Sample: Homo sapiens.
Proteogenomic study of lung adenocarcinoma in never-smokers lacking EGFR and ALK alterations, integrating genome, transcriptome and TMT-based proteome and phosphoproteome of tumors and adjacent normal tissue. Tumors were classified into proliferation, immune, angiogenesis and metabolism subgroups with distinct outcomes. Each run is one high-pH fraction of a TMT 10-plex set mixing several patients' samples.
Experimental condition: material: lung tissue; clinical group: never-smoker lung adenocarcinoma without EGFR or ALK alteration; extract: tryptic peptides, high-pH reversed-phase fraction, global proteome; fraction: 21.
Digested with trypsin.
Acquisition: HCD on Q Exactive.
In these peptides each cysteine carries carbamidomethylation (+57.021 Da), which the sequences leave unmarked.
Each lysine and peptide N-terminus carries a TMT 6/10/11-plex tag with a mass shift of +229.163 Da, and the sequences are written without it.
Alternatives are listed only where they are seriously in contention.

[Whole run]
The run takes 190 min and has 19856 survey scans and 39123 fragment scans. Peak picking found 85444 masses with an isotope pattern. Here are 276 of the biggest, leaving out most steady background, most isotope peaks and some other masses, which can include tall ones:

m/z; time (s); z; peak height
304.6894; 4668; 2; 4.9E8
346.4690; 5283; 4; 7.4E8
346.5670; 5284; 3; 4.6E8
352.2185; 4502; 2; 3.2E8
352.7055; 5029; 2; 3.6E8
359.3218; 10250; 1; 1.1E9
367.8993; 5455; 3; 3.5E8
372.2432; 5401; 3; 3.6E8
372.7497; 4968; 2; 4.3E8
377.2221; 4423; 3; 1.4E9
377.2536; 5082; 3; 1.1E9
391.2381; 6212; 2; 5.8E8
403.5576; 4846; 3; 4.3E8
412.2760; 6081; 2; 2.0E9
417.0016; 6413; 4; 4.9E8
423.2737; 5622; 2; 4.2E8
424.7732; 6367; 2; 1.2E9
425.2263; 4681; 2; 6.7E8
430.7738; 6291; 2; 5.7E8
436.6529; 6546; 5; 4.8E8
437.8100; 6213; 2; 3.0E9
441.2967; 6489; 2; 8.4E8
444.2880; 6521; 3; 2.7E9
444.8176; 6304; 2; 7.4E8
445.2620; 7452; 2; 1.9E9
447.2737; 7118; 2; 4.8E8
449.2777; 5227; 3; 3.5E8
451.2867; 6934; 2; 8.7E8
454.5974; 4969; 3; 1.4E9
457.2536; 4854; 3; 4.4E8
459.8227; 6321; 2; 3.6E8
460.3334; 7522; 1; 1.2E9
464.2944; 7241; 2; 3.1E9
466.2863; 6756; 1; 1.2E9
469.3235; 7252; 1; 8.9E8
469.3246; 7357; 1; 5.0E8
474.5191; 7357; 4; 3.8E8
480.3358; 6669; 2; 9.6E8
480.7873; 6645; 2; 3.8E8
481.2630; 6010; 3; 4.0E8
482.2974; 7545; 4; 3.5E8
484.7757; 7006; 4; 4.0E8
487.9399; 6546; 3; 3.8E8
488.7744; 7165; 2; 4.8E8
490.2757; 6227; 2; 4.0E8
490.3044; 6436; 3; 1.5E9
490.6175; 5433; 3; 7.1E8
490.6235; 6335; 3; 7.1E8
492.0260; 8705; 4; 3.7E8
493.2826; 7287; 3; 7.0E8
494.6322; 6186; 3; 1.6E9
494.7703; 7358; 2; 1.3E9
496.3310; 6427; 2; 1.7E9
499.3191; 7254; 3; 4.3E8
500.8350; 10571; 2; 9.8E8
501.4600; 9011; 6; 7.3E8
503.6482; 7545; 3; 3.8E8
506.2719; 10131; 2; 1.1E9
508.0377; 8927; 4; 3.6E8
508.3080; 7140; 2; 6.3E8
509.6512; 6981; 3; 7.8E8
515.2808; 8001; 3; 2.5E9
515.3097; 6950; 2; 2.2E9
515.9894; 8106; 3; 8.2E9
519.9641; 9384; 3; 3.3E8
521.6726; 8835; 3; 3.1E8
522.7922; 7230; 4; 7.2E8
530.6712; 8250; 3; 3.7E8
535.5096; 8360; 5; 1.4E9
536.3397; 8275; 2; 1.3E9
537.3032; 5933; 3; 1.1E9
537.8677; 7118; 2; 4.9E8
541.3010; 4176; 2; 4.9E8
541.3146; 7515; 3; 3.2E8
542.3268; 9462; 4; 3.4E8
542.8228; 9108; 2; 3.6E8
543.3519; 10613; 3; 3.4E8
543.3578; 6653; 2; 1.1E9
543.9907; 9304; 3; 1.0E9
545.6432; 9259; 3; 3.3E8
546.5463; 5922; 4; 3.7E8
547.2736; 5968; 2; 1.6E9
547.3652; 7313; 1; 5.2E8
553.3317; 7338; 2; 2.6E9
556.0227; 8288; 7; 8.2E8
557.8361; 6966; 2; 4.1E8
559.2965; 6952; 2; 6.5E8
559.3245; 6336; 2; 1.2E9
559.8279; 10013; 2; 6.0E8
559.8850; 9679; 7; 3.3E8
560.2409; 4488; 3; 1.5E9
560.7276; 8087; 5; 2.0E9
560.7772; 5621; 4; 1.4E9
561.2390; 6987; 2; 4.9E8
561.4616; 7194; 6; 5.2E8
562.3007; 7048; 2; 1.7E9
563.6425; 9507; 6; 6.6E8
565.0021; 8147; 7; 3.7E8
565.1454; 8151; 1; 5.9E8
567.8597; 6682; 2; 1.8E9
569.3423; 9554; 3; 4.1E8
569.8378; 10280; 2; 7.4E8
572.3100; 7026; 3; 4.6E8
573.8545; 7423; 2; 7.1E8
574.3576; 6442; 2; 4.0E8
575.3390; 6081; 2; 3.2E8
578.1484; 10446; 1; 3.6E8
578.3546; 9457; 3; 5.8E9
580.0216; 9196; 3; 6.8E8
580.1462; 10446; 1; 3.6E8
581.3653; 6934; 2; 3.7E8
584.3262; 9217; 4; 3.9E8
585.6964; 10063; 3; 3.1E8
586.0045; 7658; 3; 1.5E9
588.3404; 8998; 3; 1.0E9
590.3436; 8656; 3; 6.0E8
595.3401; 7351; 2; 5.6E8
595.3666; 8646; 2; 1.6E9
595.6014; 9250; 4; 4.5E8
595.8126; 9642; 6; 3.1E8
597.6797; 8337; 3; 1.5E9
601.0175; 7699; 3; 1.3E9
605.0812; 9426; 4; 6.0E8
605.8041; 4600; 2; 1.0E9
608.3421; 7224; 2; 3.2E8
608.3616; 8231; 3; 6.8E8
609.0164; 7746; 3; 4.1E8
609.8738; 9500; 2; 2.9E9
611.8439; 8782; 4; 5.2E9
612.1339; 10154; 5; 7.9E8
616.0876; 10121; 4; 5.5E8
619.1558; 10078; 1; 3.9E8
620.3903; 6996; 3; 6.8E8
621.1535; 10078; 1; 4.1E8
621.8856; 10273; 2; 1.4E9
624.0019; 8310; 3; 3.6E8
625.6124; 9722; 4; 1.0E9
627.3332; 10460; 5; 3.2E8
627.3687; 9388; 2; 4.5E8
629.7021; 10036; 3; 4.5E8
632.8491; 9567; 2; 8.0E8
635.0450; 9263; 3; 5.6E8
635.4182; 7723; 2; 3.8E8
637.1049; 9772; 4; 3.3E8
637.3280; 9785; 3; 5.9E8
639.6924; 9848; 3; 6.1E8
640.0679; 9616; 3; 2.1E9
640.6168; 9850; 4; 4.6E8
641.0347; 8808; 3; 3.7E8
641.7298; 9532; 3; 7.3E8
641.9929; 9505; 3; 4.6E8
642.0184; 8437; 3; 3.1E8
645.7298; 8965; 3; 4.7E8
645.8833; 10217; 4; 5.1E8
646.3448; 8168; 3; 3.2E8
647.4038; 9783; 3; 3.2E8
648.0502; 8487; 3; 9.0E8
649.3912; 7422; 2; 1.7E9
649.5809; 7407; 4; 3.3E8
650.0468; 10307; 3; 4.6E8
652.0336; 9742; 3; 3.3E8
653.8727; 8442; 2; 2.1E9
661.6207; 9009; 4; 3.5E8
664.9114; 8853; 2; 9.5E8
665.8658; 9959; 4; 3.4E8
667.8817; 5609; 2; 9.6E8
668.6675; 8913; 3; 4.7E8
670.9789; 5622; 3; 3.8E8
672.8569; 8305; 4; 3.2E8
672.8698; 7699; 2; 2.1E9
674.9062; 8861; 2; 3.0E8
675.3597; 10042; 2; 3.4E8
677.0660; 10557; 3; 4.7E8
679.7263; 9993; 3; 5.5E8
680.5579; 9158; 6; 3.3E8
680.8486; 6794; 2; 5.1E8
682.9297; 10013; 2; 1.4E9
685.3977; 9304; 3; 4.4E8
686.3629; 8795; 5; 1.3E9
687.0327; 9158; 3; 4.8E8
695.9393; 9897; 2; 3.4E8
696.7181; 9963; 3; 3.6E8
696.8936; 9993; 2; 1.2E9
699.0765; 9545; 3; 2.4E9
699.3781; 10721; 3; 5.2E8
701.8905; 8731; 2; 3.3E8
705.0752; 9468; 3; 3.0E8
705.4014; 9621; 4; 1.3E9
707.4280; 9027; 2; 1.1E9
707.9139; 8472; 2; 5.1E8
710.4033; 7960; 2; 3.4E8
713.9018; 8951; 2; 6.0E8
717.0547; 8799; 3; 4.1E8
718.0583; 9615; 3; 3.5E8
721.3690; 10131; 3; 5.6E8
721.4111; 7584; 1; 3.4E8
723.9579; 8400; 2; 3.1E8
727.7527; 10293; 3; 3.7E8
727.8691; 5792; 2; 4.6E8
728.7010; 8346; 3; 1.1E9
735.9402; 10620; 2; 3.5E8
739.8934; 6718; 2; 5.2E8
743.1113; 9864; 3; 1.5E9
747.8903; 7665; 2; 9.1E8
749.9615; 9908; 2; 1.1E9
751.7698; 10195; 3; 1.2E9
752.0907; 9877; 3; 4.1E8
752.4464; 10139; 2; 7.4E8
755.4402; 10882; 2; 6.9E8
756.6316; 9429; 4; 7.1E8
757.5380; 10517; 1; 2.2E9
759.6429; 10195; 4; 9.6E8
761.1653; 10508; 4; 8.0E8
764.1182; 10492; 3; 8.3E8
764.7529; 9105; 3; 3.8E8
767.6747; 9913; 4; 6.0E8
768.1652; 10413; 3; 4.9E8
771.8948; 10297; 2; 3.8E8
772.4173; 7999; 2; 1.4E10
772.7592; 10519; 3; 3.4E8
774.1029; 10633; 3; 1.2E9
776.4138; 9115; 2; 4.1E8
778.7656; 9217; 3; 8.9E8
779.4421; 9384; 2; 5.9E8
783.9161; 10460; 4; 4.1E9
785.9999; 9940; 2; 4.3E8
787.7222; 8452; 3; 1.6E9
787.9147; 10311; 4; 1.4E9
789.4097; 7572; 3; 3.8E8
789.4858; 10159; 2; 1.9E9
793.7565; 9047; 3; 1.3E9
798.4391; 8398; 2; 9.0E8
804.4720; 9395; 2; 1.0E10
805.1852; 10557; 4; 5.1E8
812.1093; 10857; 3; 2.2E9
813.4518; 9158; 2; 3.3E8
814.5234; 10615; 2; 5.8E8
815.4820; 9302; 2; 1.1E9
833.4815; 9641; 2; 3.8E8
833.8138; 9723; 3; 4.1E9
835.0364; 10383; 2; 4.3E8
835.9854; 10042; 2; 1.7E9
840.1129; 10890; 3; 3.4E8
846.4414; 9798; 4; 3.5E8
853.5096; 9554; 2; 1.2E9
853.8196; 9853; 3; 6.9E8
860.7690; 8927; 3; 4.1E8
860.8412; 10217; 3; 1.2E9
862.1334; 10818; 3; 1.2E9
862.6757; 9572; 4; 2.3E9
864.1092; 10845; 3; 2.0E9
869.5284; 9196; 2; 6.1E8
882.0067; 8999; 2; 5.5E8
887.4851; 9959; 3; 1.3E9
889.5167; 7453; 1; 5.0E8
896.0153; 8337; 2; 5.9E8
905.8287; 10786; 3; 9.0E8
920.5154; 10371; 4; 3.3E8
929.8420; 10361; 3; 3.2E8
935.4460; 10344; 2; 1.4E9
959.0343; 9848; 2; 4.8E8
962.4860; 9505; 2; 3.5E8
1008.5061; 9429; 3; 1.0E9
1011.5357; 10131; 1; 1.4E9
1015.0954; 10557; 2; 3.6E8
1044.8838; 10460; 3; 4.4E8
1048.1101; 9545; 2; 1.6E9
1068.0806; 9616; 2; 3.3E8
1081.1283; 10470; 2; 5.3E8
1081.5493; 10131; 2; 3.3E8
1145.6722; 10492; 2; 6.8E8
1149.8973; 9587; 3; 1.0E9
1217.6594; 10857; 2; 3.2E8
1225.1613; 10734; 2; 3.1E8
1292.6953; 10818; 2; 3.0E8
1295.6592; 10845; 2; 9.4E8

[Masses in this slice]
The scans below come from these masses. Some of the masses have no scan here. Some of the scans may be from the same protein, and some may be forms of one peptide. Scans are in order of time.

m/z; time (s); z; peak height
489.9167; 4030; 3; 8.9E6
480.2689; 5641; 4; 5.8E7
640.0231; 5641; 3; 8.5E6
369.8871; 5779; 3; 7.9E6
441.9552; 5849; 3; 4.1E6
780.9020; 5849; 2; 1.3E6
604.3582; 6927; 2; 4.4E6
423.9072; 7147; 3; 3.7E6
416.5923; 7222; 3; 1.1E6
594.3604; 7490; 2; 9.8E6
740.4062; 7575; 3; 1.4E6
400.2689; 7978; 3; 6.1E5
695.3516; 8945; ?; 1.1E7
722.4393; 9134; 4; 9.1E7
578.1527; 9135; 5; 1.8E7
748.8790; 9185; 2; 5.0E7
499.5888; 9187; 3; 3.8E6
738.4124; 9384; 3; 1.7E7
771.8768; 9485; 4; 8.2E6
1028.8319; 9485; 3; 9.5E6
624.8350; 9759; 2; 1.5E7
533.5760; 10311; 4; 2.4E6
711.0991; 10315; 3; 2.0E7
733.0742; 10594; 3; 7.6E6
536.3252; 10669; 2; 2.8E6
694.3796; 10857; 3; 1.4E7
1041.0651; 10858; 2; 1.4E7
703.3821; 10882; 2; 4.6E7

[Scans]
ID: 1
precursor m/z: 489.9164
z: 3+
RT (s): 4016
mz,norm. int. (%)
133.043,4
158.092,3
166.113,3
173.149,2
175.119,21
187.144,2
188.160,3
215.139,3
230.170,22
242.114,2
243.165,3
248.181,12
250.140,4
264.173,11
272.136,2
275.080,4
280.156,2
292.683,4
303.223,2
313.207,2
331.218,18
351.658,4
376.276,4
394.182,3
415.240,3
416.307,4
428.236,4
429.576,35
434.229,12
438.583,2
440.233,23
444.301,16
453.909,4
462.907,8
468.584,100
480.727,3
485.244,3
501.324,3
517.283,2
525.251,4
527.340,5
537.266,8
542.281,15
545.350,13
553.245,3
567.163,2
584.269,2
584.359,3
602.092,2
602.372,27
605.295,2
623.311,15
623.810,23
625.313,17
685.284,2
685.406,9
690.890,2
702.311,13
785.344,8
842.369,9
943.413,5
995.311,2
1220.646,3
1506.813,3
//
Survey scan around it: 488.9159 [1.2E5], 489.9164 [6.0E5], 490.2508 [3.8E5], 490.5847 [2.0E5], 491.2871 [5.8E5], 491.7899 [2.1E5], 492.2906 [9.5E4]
Ions assigned:
  133.043 Imm-C(cam)
  158.092 y1-NH3
  166.113 y2++
  175.119 y1
  230.170 tag ion
  280.156 y4++
  303.223 a1
  313.207 y2-H2O
  331.218 b1
  351.658 y5-NH3++
  416.307 a2
  428.236 y3-NH3
  444.301 b2
  468.584 prec-CH4SO+++
  527.340 b3-H2O
  542.281 y4-NH3
  545.350 b3
  584.359 b4-H2O
  602.372 b4
  685.406 b5-CH4SO
  702.311 y5-NH3
Possible peptides:
1. TITGM[+15.9949]CNNRR | secure
Source protein: Myeloperoxidase (MPO, P05164)

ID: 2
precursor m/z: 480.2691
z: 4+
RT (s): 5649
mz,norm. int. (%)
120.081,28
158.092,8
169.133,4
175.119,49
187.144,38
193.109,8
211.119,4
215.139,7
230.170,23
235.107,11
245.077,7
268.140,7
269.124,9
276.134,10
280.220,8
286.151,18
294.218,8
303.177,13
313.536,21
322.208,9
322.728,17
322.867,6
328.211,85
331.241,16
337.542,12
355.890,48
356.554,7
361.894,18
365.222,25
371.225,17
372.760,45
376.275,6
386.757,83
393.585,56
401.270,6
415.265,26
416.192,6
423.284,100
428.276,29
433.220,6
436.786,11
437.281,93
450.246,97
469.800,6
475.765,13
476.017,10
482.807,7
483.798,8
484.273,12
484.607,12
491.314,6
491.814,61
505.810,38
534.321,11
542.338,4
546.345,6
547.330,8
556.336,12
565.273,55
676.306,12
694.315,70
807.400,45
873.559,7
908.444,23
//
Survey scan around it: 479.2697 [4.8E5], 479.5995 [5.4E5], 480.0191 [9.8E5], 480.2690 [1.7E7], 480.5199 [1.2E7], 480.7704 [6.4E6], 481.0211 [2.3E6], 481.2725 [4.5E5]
Ions assigned:
  120.081 Imm-F
  158.092 y1-NH3
  175.119 y1
  187.144 TL-CO internal
  215.139 TL internal
  230.170 tag ion
  245.077 ED internal
  276.134 FQ internal
  286.151 y2-NH3
  294.218 b1++
  303.177 y2
  322.728 b2++
  337.542 b5+++
  371.225 b6+++
  386.757 b3++
  428.276 b4-H2O++
  433.220 y3-NH3
  437.281 b4++
  450.246 y3
  475.765 prec-H2O++++
  476.017 prec-NH3++++
  505.810 b5++
  547.330 b6-H2O++
  556.336 b6++
  565.273 y4
  676.306 y5-H2O
  694.315 y5
  807.400 y6
  873.559 b4
  908.444 y7
Possible peptides:
1. KGQTHTLEDFQR | secure
Source protein: 3-hydroxyacyl-CoA dehydrogenase type-2 (HSD17B10, Q99714)

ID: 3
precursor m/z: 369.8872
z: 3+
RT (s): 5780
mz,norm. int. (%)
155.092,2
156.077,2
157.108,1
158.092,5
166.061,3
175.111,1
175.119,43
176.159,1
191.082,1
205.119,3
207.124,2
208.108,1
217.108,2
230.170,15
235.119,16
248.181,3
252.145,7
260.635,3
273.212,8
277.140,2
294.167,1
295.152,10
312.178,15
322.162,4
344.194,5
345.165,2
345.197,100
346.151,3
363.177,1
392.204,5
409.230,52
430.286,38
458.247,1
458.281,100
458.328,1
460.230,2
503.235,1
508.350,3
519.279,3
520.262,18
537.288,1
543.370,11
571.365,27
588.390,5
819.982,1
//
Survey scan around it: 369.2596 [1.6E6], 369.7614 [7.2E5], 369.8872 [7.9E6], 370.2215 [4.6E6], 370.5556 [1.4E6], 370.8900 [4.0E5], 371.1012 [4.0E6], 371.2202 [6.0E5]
Ions assigned:
  157.108 y1-H2O
  158.092 y1-NH3
  175.119 y1
  205.119 y3++
  207.124 PH-CO internal
  230.170 tag ion
  235.119 PH internal
  260.635 y4-NH3++
  294.167 y2-H2O
  295.152 y2-NH3
  312.178 y2
  345.197 b1
  363.177 QPH internal
  392.204 y3-NH3
  409.230 y3
  430.286 a2
  458.281 b2
  519.279 y4-H2O
  520.262 y4-NH3
  537.288 y4
  543.370 a3
  571.365 b3
Possible peptides:
1. DLLQPHR | secure
Source protein: Protein O-glucosyltransferase 3 (POGLUT3, Q7Z4H8)

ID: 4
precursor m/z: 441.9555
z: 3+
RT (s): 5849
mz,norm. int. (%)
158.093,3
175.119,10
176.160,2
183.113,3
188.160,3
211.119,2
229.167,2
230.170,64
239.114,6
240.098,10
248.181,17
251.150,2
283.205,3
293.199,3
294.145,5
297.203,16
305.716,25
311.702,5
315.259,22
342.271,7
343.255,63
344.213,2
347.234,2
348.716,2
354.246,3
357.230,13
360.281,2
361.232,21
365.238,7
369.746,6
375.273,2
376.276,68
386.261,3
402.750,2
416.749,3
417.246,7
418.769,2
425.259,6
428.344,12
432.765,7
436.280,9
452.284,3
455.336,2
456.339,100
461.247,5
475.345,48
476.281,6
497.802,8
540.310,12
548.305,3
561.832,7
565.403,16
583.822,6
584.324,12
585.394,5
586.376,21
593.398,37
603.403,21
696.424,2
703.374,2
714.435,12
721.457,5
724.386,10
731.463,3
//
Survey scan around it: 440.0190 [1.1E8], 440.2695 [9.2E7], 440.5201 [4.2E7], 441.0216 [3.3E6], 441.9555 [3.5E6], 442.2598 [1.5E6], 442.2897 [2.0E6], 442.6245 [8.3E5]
Ions assigned:
  230.170 tag ion
  251.150 LH internal
  297.203 b3++
  315.259 a1
  343.255 b1
  361.232 b4++
  376.276 y1
  416.749 b5-NH3++
  425.259 b5++
  428.344 a2
  436.280 prec-NH3+++
  456.339 b2
  475.345 y2
  565.403 a3
  585.394 y3-H2O
  586.376 y3-NH3
  593.398 b3
  603.403 y3
  714.435 y4-NH3
  721.457 b4
  731.463 y4
Possible peptides:
1. ILHQQVK | secure
Source protein: Vam6/Vps39-like protein (VPS39, Q96JC1)

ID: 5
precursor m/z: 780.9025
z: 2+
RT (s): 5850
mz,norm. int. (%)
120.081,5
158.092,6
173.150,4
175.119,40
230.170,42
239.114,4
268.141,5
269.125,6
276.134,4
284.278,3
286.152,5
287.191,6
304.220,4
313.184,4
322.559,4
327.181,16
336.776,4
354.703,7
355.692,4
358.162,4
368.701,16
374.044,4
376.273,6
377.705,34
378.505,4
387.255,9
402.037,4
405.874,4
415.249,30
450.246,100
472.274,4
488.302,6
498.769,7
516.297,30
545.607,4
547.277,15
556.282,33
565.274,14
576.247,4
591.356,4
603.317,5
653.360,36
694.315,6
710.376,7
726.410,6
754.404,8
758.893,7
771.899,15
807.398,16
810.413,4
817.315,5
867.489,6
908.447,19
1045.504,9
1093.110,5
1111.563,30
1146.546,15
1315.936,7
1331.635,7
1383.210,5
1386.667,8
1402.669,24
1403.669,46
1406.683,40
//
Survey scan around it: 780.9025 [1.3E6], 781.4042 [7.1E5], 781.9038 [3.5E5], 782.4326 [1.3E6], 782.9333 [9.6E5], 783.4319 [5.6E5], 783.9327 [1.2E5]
Relative to scan 2, the neutral mass is about 357.26 Da lighter. Recurring here: that scan's y1, y3, y4, y5, y6 and y7. Moved by the same mass, divided by the ion's charge: scan 2's b4 to 516.297 (b3 here), b6++ to 377.705 (b5++ here).
Ions assigned:
  120.081 Imm-F
  158.092 y1-NH3
  175.119 y1
  230.170 tag ion
  239.114 TH internal
  276.134 FQ internal
  286.152 y2-NH3
  287.191 b1
  358.162 LED internal
  368.701 b5-H2O++
  377.705 b5++
  387.255 a2
  415.249 b2
  450.246 y3
  488.302 a3
  498.769 b7++
  516.297 b3
  547.277 b8-H2O++
  556.282 b8++
  565.274 y4
  653.360 b4
  694.315 y5
  726.410 a5
  754.404 b5
  771.899 prec-H2O++
  807.398 y6
  867.489 b6
  908.447 y7
  1045.504 y8
  1111.563 b8
  1146.546 y9
Possible peptides:
1. GQTHTLEDFQR | secure
Source protein: 3-hydroxyacyl-CoA dehydrogenase type-2 (HSD17B10, Q99714)

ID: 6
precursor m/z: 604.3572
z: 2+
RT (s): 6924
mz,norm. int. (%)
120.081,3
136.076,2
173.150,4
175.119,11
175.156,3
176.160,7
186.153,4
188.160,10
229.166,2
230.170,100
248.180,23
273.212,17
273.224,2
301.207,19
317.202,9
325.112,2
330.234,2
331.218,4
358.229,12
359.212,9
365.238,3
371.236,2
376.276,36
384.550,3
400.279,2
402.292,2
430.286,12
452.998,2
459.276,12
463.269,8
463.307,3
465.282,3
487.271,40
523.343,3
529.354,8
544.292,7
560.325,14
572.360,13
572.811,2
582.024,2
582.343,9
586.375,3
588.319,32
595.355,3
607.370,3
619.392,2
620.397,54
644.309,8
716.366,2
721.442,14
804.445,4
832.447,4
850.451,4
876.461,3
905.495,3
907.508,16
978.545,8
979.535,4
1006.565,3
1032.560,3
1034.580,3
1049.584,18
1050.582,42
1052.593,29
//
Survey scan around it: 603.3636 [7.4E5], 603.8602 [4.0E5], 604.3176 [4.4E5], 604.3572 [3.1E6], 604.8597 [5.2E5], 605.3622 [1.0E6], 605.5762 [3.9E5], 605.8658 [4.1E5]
Ions assigned:
  120.081 Imm-F
  230.170 tag ion
  273.212 a1
  301.207 b1
  330.234 a2
  358.229 b2
  376.276 y1
  459.276 a3
  487.271 b3
  523.343 y2
  560.325 a4
  588.319 b4
  595.355 prec-H2O++
  620.397 y3
  721.442 y4
  804.445 a6
  832.447 b6
  907.508 y6
Possible peptides:
1. AGETPFK | secure
Source protein: Protein O-glucosyltransferase 3 (POGLUT3, Q7Z4H8)

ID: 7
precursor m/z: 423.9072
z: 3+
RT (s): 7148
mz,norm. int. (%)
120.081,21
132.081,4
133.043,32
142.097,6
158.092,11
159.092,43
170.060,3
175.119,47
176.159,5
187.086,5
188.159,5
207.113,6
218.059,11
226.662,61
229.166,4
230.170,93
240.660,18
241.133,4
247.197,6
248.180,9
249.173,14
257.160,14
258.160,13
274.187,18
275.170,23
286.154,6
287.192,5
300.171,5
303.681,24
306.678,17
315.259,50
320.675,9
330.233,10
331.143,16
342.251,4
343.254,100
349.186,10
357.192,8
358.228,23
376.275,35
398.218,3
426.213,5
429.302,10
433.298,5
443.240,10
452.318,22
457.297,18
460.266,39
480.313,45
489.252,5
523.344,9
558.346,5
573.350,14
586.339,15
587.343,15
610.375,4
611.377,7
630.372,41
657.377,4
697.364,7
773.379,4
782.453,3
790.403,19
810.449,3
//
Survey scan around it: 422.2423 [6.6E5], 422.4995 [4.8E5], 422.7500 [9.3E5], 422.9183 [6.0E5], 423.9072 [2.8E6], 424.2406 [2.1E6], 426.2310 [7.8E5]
Ions assigned:
  133.043 Imm-C(cam)
  158.092 y1-NH3
  159.092 Imm-W
  175.119 y1
  218.059 CG internal
  230.170 tag ion
  240.660 b2++
  257.160 y2-NH3
  258.160 WV-CO internal
  274.187 y2
  286.154 WV internal
  300.171 LW internal
  315.259 a1
  320.675 b3++
  331.143 CGL internal
  343.254 b1
  349.186 b4++
  357.192 GLW internal
  443.240 y3-NH3
  452.318 a2
  460.266 y3
  480.313 b2
  573.350 y4
  630.372 y5
  697.364 b4
  773.379 y6-NH3
  782.453 a5
  790.403 y6
  810.449 b5
Possible peptides:
1. LHCGLWVR | secure
Source protein: Large ribosomal subunit protein bL35m (MRPL35, Q9NZE8)

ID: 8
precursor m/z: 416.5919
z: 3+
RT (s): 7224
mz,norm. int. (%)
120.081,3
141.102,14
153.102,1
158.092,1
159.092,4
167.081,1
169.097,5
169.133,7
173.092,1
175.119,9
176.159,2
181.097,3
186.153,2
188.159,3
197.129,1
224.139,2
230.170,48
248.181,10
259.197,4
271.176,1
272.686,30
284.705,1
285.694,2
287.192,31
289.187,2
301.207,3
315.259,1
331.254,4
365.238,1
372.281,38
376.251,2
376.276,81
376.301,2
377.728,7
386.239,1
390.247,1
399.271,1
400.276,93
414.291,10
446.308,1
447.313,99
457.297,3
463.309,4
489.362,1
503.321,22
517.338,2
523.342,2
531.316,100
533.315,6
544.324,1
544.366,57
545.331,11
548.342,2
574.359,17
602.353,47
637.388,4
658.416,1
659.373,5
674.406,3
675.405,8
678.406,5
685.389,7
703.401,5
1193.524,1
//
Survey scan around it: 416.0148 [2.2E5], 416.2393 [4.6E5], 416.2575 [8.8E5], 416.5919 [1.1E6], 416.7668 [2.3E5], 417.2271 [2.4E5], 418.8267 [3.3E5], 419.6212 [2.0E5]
Ions assigned:
  141.102 PA-CO internal
  169.097 PA internal
  173.092 AT internal
  230.170 tag ion
  259.197 a1
  272.686 y3++
  287.192 b1
  372.281 a2
  376.276 y1
  400.276 b2
  447.313 y2
  503.321 a3
  531.316 b3
  544.366 y3
  574.359 a4
  602.353 b4
  675.405 a5
  685.389 b5-H2O
  703.401 b5
Possible peptides:
1. GLMATPAK via the M+1 peak | secure
Source protein: Myeloperoxidase (MPO, P05164) (or a close relative)

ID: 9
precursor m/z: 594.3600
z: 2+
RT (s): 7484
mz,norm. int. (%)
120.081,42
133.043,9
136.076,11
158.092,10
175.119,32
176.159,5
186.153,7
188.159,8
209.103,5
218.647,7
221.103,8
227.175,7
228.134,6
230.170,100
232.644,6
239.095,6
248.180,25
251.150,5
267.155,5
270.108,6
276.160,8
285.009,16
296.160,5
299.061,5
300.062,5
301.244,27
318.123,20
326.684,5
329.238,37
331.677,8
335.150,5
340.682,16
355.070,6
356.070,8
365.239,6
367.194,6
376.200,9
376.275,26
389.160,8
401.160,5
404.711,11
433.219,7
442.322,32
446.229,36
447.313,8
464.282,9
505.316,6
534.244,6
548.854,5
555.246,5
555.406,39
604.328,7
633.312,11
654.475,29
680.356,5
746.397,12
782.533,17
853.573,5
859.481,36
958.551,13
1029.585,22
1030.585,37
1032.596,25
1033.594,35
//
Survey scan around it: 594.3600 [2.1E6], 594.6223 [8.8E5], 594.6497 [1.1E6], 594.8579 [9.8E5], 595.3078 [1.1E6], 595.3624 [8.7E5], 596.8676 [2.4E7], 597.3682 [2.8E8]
Ions assigned:
  133.043 Imm-C(cam)
  158.092 y1-NH3
  175.119 y1
  230.170 tag ion
  301.244 a1
  318.123 y2-NH3
  329.238 b1
  335.150 y2
  389.160 y3-NH3
  442.322 b2
  534.244 y4
  555.406 b3
  633.312 y5
  654.475 b4
  746.397 y6
  782.533 b5
  853.573 b6
  859.481 y7
Possible peptides:
1. VIIVQACR | secure
Source protein: Caspase-4 (CASP4, P49662) (or a close relative)

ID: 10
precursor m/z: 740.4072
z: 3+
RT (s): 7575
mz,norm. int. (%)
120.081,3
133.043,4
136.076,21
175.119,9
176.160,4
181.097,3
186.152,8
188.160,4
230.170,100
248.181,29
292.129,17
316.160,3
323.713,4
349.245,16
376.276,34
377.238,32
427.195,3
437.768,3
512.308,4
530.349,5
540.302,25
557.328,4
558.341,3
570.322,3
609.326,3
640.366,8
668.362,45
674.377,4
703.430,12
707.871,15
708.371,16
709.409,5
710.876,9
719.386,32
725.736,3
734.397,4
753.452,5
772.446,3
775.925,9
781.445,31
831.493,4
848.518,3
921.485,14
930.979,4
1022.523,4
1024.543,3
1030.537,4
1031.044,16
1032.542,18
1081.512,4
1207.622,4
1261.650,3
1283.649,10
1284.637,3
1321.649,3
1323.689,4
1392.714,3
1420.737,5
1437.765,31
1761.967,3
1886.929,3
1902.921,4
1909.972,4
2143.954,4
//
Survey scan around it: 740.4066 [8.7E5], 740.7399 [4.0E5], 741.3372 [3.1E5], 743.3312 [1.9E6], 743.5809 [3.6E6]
Ions assigned:
  120.081 Imm-F
  136.076 Imm-Y
  230.170 tag ion
  292.129 YQ internal
  349.245 a1
  376.276 y1
  377.238 b1
  427.195 PSNQ internal
  512.308 a2
  540.302 b2
  570.322 y7++
  640.366 a3
  668.362 b3
  703.430 y4-NH3
  710.876 y10-NH3++
  719.386 y10++
  734.397 prec-NH3+++
  753.452 a4
  775.925 y11++
  781.445 b4
  831.493 y5-NH3
  848.518 y5
  921.485 y13++
  1207.622 b8
  1323.689 y9-NH3
  1420.737 y10-NH3
  1437.765 y10
Possible peptides:
1. FYQLPSNQYQSTRK via the M+1 peak | secure
Source protein: Neutrophil collagenase (MMP8, P22894)

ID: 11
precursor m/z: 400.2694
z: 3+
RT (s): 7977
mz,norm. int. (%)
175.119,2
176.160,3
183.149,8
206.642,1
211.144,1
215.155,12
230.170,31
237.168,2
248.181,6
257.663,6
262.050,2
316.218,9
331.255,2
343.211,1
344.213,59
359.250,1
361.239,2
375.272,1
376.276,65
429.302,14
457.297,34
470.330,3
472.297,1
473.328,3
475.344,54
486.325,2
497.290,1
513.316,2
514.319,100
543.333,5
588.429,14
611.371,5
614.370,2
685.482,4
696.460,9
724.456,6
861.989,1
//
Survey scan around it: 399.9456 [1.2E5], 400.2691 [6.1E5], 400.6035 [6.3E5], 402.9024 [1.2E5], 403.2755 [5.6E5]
Ions assigned:
  183.149 PL-CO internal
  211.144 PL internal
  230.170 tag ion
  316.218 a1
  344.213 b1
  359.250 y1-NH3
  376.276 y1
  429.302 a2
  457.297 b2
  475.344 y2
  486.325 a3
  497.290 b3-NH3
  514.319 b3
  588.429 y3
  611.371 b4
  685.482 y4
  696.460 a5
  724.456 b5
Possible peptides:
1. NIGPLVK | secure
Source protein: NADH-ubiquinone oxidoreductase 75 kDa subunit, mitochondrial (NDUFS1, P28331)

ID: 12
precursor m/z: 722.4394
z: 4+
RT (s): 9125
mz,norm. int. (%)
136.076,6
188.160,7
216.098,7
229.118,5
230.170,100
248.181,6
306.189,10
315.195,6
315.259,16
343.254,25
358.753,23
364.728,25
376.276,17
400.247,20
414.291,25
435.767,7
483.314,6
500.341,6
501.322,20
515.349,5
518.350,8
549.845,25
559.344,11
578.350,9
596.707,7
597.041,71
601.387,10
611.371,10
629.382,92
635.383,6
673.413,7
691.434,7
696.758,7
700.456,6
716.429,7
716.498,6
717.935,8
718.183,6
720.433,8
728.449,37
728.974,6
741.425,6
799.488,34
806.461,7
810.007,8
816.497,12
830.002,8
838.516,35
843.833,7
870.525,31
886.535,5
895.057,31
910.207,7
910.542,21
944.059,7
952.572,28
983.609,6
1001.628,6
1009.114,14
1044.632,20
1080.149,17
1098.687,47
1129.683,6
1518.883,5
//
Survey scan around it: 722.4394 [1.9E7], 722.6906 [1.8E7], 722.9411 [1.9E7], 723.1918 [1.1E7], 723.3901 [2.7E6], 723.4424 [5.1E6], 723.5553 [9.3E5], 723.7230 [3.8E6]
Ions assigned:
  136.076 Imm-Y
  216.098 SQ internal
  229.118 LD internal
  230.170 tag ion
  315.259 a1
  343.254 b1
  358.753 y4++
  376.276 y1
  414.291 b2
  483.314 b3-H2O
  501.322 b3
  515.349 y2-NH3
  549.845 y8++
  559.344 y11+++
  578.350 GYK internal
  597.041 y12+++
  601.387 a4
  611.371 b4-H2O
  629.382 b4
  635.383 y13+++
  691.434 LGYK internal
  696.758 y15+++
  700.456 a5
  716.498 y4
  717.935 prec-H2O++++
  718.183 prec-NH3++++
  720.433 y16+++
  728.449 b5
  799.488 b6
  810.007 y10++
  830.002 y11-NH3++
  838.516 y11++
  870.525 b7
  895.057 y12++
  944.059 y13-NH3++
  952.572 y13++
  983.609 b8
  1001.628 y7
  1009.114 y14++
  1044.632 y15++
  1080.149 y16++
  1098.687 y8
  1129.683 y17++
Possible peptides:
1. IASQVAALDLGYKPGVEAIRK | secure
Source protein: NADH-ubiquinone oxidoreductase 75 kDa subunit, mitochondrial (NDUFS1, P28331)

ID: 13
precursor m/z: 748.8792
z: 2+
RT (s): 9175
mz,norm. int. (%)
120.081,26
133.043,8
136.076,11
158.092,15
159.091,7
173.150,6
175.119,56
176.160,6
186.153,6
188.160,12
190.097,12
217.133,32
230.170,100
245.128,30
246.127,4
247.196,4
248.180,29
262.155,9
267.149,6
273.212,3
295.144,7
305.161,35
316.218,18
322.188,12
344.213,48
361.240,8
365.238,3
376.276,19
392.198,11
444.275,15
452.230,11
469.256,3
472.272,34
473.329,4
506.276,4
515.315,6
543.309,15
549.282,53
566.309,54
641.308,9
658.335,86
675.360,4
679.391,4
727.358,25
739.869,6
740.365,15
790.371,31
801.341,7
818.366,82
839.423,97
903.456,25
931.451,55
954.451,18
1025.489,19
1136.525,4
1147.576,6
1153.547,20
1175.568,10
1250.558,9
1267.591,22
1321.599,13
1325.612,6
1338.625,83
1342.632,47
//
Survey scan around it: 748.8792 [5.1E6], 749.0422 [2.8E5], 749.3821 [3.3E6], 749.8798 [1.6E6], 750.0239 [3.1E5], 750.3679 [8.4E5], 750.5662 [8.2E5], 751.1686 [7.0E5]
Ions assigned:
  120.081 Imm-F
  133.043 Imm-C(cam)
  158.092 y1-NH3
  175.119 y1
  217.133 PF-CO internal
  230.170 tag ion
  245.128 PF internal
  267.149 FF-CO internal
  295.144 FF internal
  305.161 y2-NH3
  316.218 a1
  322.188 y2
  344.213 b1
  392.198 PFF internal
  444.275 a2
  452.230 y3-NH3
  469.256 y3
  472.272 b2
  515.315 a3
  543.309 b3
  549.282 y4-NH3
  566.309 y4
  641.308 b4-NH3
  658.335 b4
  679.391 y5
  739.869 prec-H2O++
  740.365 prec-NH3++
  790.371 a5
  801.341 b5-NH3
  818.366 b5
  839.423 y6
  903.456 a6
  931.451 b6
  954.451 y7
  1025.489 y8
  1136.525 y9-NH3
  1147.576 a8
  1153.547 y9
  1175.568 b8
Possible peptides:
1. NQADCIPFFR | secure
Source protein: Myeloperoxidase (MPO, P05164)

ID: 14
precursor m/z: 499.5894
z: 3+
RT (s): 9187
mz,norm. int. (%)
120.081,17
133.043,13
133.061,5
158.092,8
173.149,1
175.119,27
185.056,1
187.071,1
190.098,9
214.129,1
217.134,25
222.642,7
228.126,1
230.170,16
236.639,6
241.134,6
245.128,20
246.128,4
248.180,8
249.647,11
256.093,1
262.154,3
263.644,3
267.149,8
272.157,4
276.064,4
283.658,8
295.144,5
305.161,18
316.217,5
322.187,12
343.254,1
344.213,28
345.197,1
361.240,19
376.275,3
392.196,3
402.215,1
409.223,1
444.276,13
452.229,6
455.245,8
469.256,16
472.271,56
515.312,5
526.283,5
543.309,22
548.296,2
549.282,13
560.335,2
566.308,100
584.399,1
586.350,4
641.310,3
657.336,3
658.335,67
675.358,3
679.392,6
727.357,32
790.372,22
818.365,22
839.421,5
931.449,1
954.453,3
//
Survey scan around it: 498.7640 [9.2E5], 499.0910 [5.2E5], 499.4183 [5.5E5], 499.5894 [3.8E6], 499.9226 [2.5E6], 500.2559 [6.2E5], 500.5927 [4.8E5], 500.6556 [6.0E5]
Same neutral mass as scan 13, in a different charge state and at about the same time. The peaks in common include that scan's b6, y1, y2, y3, y4, y5, y6 and y7.
Ions assigned:
  120.081 Imm-F
  133.043 Imm-C(cam)
  158.092 y1-NH3
  175.119 y1
  187.071 AD internal
  217.134 PF-CO internal
  230.170 tag ion
  245.128 PF internal
  267.149 FF-CO internal
  276.064 DC internal
  283.658 y4++
  295.144 FF internal
  305.161 y2-NH3
  316.217 a1
  322.187 y2
  344.213 b1
  392.196 PFF internal
  444.276 a2
  452.229 y3-NH3
  455.245 b2-NH3
  469.256 y3
  472.271 b2
  515.312 a3
  526.283 b3-NH3
  543.309 b3
  548.296 y4-H2O
  549.282 y4-NH3
  566.308 y4
  641.310 b4-NH3
  658.335 b4
  679.392 y5
  790.372 a5
  818.365 b5
  839.421 y6
  931.449 b6
  954.453 y7
Possible peptides:
1. NQADCIPFFR | secure
Source protein: Myeloperoxidase (MPO, P05164)

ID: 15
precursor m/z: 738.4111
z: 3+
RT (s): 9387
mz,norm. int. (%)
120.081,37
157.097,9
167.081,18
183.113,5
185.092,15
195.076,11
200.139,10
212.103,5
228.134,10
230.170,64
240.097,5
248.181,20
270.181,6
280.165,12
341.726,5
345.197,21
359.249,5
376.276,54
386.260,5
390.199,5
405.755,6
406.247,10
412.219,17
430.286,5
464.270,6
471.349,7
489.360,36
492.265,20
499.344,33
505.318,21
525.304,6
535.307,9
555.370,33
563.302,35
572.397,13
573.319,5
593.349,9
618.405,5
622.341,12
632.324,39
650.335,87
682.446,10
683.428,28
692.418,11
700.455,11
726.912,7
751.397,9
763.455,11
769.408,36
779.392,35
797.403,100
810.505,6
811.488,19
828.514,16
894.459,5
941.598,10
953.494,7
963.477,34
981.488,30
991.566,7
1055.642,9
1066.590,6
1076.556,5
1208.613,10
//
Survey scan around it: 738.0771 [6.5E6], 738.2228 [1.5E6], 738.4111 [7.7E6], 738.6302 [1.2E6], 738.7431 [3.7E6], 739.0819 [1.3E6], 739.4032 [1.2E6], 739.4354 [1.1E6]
Ions assigned:
  120.081 Imm-F
  157.097 PS-CO internal
  167.081 PS-H2O internal
  185.092 PS internal
  200.139 IN-CO internal
  228.134 IN internal
  230.170 tag ion
  345.197 b1
  359.249 y1-NH3
  376.276 y1
  412.219 PSIN internal
  464.270 a2
  471.349 y2-H2O
  489.360 y2
  492.265 b2
  525.304 PSINL internal
  535.307 a3
  563.302 b3
  572.397 y3-CH4SO
  622.341 a4
  632.324 b4-H2O
  650.335 b4
  700.455 y4-CH4SO
  769.408 a5
  779.392 b5-H2O
  797.403 b5
  828.514 y5-CH4SO
  894.459 b6
  941.598 y6-CH4SO
  953.494 a7
  963.477 b7-H2O
  981.488 b7
  1055.642 y7-CH4SO
  1076.556 b8-H2O
  1208.613 b9
Possible peptides:
1. DFASFPSINLQQM[+15.9949]LK | probable
Source protein: Protein O-glucosyltransferase 3 (POGLUT3, Q7Z4H8)

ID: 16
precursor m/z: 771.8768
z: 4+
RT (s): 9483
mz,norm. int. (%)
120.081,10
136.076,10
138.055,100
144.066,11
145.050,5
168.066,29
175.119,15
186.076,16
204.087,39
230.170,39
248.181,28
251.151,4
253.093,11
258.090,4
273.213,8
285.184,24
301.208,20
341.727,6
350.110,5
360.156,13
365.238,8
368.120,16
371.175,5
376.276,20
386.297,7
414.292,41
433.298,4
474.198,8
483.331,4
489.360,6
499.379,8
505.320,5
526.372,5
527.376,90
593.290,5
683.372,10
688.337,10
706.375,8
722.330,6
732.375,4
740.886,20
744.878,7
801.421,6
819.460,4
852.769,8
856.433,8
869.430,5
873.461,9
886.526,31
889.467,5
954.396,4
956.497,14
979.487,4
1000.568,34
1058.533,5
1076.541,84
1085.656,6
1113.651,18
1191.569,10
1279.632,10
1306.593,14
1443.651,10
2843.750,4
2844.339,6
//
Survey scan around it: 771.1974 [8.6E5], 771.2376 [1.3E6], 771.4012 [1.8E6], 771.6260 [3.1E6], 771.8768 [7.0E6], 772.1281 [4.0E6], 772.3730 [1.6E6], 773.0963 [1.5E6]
Ions assigned: no ion series assigned
Possible peptides: none found

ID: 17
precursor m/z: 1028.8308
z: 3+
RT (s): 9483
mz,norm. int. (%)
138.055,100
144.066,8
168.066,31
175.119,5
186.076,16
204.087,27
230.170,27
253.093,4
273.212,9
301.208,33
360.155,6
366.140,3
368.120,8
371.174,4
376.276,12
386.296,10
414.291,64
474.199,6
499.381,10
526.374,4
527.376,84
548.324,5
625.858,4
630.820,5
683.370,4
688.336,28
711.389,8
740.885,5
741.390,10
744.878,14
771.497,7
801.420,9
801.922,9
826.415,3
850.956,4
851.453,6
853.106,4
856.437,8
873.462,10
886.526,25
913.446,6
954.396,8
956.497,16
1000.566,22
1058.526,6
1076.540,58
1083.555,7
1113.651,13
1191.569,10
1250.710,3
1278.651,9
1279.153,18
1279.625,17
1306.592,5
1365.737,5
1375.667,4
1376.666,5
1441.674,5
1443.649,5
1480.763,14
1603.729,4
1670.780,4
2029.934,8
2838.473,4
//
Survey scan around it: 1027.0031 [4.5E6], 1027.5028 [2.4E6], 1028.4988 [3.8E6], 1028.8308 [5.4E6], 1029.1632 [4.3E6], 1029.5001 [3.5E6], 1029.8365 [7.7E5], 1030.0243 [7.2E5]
Ions assigned: no ion series assigned
Possible peptides: unidentified

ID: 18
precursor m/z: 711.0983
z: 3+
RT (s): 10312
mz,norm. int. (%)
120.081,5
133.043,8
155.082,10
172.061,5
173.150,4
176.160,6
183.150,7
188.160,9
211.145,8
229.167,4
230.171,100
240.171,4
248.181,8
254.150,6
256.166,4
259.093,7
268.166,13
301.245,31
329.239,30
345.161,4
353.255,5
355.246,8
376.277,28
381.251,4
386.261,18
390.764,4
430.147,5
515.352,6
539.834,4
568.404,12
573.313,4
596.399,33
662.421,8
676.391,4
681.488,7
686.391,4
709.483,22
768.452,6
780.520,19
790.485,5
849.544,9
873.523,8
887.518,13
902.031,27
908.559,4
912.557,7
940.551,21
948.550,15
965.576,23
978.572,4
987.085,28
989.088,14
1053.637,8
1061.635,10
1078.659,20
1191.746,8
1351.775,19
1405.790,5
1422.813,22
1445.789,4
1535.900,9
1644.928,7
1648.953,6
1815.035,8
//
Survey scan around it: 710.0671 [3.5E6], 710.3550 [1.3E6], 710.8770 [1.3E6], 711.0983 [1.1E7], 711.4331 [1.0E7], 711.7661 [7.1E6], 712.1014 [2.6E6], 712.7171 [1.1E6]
Ions assigned:
  120.081 Imm-F
  133.043 Imm-C(cam)
  155.082 GP internal
  183.150 PL-CO internal
  211.145 PL internal
  230.171 tag ion
  268.166 GPL internal
  301.245 a1
  329.239 b1
  345.161 LAC internal
  376.277 y1
  381.251 GPLL internal
  386.261 b2
  515.352 y2-NH3
  539.834 y7++
  568.404 a4
  596.399 b4
  662.421 y3-NH3
  676.391 y9++
  681.488 a5
  709.483 b5
  768.452 y11++
  780.520 b6
  790.485 y4-NH3
  873.523 y13++
  902.031 y14++
  908.559 y5
  912.557 a7
  940.551 b7
  948.550 y6-NH3
  965.576 y6
  1053.637 b8
  1061.635 y7-NH3
  1078.659 y7
  1191.746 y8
  1351.775 y9
  1405.790 y10-NH3
  1422.813 y10
  1535.900 y11
Possible peptides:
1. VGPLLACIIGTQFRK | secure
Source protein: Myeloperoxidase (MPO, P05164)

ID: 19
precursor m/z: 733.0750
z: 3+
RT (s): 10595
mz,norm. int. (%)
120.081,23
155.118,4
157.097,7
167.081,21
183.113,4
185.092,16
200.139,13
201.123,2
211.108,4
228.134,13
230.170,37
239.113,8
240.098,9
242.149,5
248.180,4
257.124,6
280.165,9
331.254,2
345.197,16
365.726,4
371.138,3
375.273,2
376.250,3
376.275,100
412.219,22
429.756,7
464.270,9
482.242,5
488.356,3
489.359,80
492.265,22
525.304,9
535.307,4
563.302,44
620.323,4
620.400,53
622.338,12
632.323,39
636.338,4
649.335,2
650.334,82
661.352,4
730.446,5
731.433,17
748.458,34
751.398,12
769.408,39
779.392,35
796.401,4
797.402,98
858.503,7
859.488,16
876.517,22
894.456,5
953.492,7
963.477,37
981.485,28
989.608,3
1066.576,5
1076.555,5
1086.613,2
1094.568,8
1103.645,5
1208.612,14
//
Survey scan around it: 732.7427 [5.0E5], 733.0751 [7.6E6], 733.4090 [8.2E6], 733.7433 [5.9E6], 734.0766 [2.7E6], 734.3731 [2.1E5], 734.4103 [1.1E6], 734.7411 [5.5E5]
Relative to scan 15, this peptide measures about 16.01 Da lighter. Shared peaks include that scan's b3, b4, b5, b6, b7, b9, y1 and y2.
Ions assigned:
  120.081 Imm-F
  157.097 PS-CO internal
  167.081 PS-H2O internal
  183.113 SI-H2O internal
  185.092 PS internal
  200.139 IN-CO internal
  201.123 SI internal
  228.134 IN internal
  230.170 tag ion
  242.149 LQ internal
  257.124 QQ internal
  345.197 b1
  376.275 y1
  412.219 PSIN internal
  464.270 a2
  489.359 y2
  492.265 b2
  525.304 PSINL internal
  535.307 a3
  563.302 b3
  620.400 y3
  622.338 a4
  632.323 b4-H2O
  650.334 b4
  730.446 y4-H2O
  731.433 y4-NH3
  748.458 y4
  769.408 a5
  779.392 b5-H2O
  797.402 b5
  859.488 y5-NH3
  876.517 y5
  894.456 b6
  953.492 a7
  963.477 b7-H2O
  981.485 b7
  989.608 y6
  1066.576 a8
  1076.555 b8-H2O
  1086.613 y7-NH3
  1094.568 b8
  1103.645 y7
  1208.612 b9
Possible peptides:
1. DFASFPSINLQQMLK | secure
Source protein: Protein O-glucosyltransferase 3 (POGLUT3, Q7Z4H8)

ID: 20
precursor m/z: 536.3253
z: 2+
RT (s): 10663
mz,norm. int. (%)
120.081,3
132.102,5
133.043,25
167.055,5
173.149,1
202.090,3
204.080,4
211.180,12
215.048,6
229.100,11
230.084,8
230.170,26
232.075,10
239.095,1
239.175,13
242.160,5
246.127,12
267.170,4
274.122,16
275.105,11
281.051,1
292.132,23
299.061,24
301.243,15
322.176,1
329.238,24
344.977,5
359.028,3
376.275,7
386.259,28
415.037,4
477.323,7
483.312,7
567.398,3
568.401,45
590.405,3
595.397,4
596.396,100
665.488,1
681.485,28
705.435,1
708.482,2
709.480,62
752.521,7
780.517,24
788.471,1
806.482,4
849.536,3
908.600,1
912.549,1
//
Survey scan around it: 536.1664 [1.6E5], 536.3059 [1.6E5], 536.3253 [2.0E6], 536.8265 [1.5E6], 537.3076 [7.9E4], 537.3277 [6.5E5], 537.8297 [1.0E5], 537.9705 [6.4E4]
Ions assigned:
  132.102 y1
  133.043 Imm-C(cam)
  204.080 AC-CO internal
  230.170 tag ion
  232.075 AC internal
  274.122 y2-H2O
  292.132 y2
  301.243 a1
  329.238 b1
  386.259 b2
  483.312 b3
  568.401 a4
  596.396 b4
  681.485 a5
  709.480 b5
  752.521 a6
  780.517 b6
Possible peptides:
1. VGPLLACI | uncertain
2. VGPLLACL | uncertain
Leucine and isoleucine cannot be told apart here.
Source protein: Myeloperoxidase (MPO, P05164) (or a close relative)

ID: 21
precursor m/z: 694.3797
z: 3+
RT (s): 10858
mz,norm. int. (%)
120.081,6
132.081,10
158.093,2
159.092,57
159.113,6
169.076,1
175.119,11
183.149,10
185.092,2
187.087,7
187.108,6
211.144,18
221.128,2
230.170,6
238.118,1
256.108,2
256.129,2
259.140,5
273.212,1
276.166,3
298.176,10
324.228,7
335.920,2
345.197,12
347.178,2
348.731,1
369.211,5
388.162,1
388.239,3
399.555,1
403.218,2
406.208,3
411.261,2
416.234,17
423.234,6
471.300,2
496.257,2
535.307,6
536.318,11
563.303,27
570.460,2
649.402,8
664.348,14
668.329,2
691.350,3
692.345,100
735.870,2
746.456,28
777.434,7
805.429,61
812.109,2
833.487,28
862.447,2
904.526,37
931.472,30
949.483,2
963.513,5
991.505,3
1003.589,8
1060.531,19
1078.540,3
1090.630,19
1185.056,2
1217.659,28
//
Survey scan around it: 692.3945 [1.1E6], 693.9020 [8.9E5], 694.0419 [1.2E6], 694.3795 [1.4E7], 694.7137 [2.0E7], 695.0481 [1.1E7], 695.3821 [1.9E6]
Ions assigned:
  120.081 Imm-F
  158.093 y1-NH3
  159.092 Imm-W
  159.113 SV-CO internal
  175.119 y1
  183.149 PL-CO internal
  185.092 SP internal
  187.108 SV internal
  211.144 PL internal
  230.170 tag ion
  238.118 ASP-H2O internal
  256.129 ASP internal
  259.140 y2-NH3
  276.166 y2
  298.176 SPL internal
  324.228 PLI internal
  345.197 b1
  369.211 ASPL internal
  388.239 a2
  406.208 y3-NH3
  411.261 SPLI internal
  416.234 b2
  423.234 y3
  471.300 PLIF internal
  535.307 a3
  536.318 y4
  563.303 b3
  649.402 y5
  664.348 a4
  692.345 b4
  746.456 y6
  777.434 a5
  805.429 b5
  833.487 y7
  904.526 y8
  963.513 a6
  991.505 b6
  1003.589 y9
  1060.531 b7-H2O
  1078.540 b7
  1090.630 y10
Possible peptides:
1. DAFELWSVASPLIFTR | secure
Source protein: Neutrophil collagenase (MMP8, P22894)

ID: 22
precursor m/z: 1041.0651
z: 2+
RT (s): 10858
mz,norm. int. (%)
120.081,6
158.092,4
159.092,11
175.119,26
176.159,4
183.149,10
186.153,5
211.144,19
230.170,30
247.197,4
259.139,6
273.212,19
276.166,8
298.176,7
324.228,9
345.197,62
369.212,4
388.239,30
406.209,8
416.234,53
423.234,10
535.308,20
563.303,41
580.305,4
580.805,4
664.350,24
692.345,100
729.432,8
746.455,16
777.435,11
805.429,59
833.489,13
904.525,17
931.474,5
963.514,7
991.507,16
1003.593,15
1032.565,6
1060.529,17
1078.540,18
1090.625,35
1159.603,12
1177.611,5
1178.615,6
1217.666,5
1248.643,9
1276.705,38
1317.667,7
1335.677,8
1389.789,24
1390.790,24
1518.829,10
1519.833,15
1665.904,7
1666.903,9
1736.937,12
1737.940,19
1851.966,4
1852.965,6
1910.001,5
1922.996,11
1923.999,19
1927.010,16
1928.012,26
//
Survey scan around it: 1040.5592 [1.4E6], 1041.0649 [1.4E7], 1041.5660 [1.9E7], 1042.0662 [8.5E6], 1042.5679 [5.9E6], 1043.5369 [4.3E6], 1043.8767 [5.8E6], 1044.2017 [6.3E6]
The same neutral mass as scan 21, in a different charge state and at about the same time. Recurring here: scan 21's y1, y2, y3, y6, y7, y8, y9 and y10.
Ions assigned:
  120.081 Imm-F
  158.092 y1-NH3
  159.092 Imm-W
  175.119 y1
  183.149 PL-CO internal
  211.144 PL internal
  230.170 tag ion
  259.139 y2-NH3
  276.166 y2
  298.176 SPL internal
  324.228 PLI internal
  345.197 b1
  369.212 ASPL internal
  388.239 a2
  406.209 y3-NH3
  416.234 b2
  423.234 y3
  535.308 a3
  563.303 b3
  664.350 a4
  692.345 b4
  729.432 y6-NH3
  746.455 y6
  777.435 a5
  805.429 b5
  833.489 y7
  904.525 y8
  963.514 a6
  991.507 b6
  1003.593 y9
  1060.529 b7-H2O
  1078.540 b7
  1090.625 y10
  1159.603 b8-H2O
  1177.611 b8
  1178.615 b8 isotope
  1248.643 b9
  1276.705 y11
  1317.667 b10-H2O
  1335.677 b10
  1389.789 y12
  1390.790 y12 isotope
  1518.829 y13
  1519.833 y13 isotope
  1665.904 y14
  1666.903 y14 isotope
  1736.937 y15
  1737.940 y15 isotope
Possible peptides:
1. DAFELWSVASPLIFTR | secure
Source protein: Neutrophil collagenase (MMP8, P22894)

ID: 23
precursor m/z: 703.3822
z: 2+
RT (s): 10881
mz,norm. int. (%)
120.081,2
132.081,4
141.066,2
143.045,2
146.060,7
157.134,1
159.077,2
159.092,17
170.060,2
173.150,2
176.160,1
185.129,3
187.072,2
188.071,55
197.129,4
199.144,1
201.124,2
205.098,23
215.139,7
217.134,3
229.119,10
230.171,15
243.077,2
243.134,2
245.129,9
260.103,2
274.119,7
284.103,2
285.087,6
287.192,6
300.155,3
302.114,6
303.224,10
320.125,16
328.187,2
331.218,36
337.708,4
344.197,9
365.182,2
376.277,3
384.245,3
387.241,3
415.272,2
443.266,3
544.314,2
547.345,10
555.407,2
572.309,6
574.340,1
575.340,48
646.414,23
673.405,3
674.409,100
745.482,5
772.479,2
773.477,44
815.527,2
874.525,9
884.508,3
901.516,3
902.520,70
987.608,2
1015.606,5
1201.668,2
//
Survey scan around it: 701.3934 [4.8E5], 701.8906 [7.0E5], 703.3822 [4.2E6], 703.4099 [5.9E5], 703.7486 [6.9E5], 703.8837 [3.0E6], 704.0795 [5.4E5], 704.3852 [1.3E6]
Ions assigned:
  120.081 Imm-F
  157.134 IA-CO internal
  159.077 AD-CO internal
  159.092 Imm-W
  185.129 IA internal
  187.072 AD internal
  199.144 VV internal
  201.124 VE-CO internal
  205.098 y1
  215.139 EI-CO internal
  217.134 PF-CO internal
  229.119 VE internal
  230.171 tag ion
  243.134 EI internal
  245.129 PF internal
  300.155 IAD internal
  302.114 y2-H2O
  303.224 a1
  320.125 y2
  328.187 VVE internal
  331.218 b1
  344.197 PFV internal
  443.266 PFVV internal
  547.345 a3
  572.309 PFVVE internal
  575.340 b3
  646.414 a4
  674.409 b4
  745.482 a5
  773.477 b5
  874.525 a6
  884.508 b6-H2O
  902.520 b6
  987.608 a7
  1015.606 b7
  1201.668 b9
Possible peptides:
1. TPFVVEIADW | secure
Source protein: Peptidyl-prolyl cis-trans isomerase C (PPIC, P45877)

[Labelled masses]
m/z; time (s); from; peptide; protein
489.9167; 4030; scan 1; TITGM[+15.9949]CNNRR; MPO
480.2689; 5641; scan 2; KGQTHTLEDFQR; HSD17B10
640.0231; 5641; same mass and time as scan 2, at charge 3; KGQTHTLEDFQR; HSD17B10
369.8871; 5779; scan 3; DLLQPHR; POGLUT3
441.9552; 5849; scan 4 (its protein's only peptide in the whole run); ILHQQVK; VPS39 (rests on one peptide)
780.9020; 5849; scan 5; GQTHTLEDFQR; HSD17B10
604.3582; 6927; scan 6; AGETPFK; POGLUT3
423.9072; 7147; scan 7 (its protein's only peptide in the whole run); LHCGLWVR; MRPL35 (rests on one peptide)
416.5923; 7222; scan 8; GLMATPAK via the M+1 peak; MPO (or a close relative)
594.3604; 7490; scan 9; VIIVQACR; CASP4 (or a close relative)
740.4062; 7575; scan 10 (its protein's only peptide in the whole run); FYQLPSNQYQSTRK via the M+1 peak; MMP8 (rests on one peptide)
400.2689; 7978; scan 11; NIGPLVK; NDUFS1
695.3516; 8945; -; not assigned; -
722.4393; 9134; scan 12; IASQVAALDLGYKPGVEAIRK; NDUFS1
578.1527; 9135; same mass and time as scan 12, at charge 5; IASQVAALDLGYKPGVEAIRK; NDUFS1
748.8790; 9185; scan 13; NQADCIPFFR; MPO
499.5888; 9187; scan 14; NQADCIPFFR; MPO
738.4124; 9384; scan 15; DFASFPSINLQQM[+15.9949]LK; POGLUT3
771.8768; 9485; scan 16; not assigned; -
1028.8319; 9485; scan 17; not assigned; -
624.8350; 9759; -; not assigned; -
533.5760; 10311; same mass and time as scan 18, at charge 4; VGPLLACIIGTQFRK; MPO
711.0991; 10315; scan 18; VGPLLACIIGTQFRK; MPO
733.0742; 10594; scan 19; DFASFPSINLQQMLK; POGLUT3
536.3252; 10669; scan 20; VGPLLACI (I or L uncertain); MPO (or a close relative)
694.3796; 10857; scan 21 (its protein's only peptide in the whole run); DAFELWSVASPLIFTR; MMP8 (rests on one peptide)
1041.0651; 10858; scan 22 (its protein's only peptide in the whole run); DAFELWSVASPLIFTR; MMP8 (rests on one peptide)
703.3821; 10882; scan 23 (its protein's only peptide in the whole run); TPFVVEIADW; PPIC (rests on one peptide)

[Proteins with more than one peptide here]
- Scans 1, 8, 13, 14, 18 and 20: 5 peptides of Myeloperoxidase (MPO, P05164). These scans cover residues 175-184, 305-314, 549-556 and 657-671 of its 745 residues. 2 of the peptides could also come from a close relative.
- Scans 2 and 5: 2 peptides of 3-hydroxyacyl-CoA dehydrogenase type-2 (HSD17B10, Q99714). These scans cover residues 105-116 of its 261 residues.
- Scans 3, 6, 15 and 19: 3 peptides of Protein O-glucosyltransferase 3 (POGLUT3, Q7Z4H8). These scans cover residues 67-73, 166-180 and 450-456 of its 507 residues.
- Scans 10, 21 and 22: 2 peptides of Neutrophil collagenase (MMP8, P22894). These scans cover residues 40-53 and 135-150 of its 467 residues.
- Scans 11 and 12: 2 peptides of NADH-ubiquinone oxidoreductase 75 kDa subunit, mitochondrial (NDUFS1, P28331). These scans cover residues 164-170 and 519-539 of its 727 residues.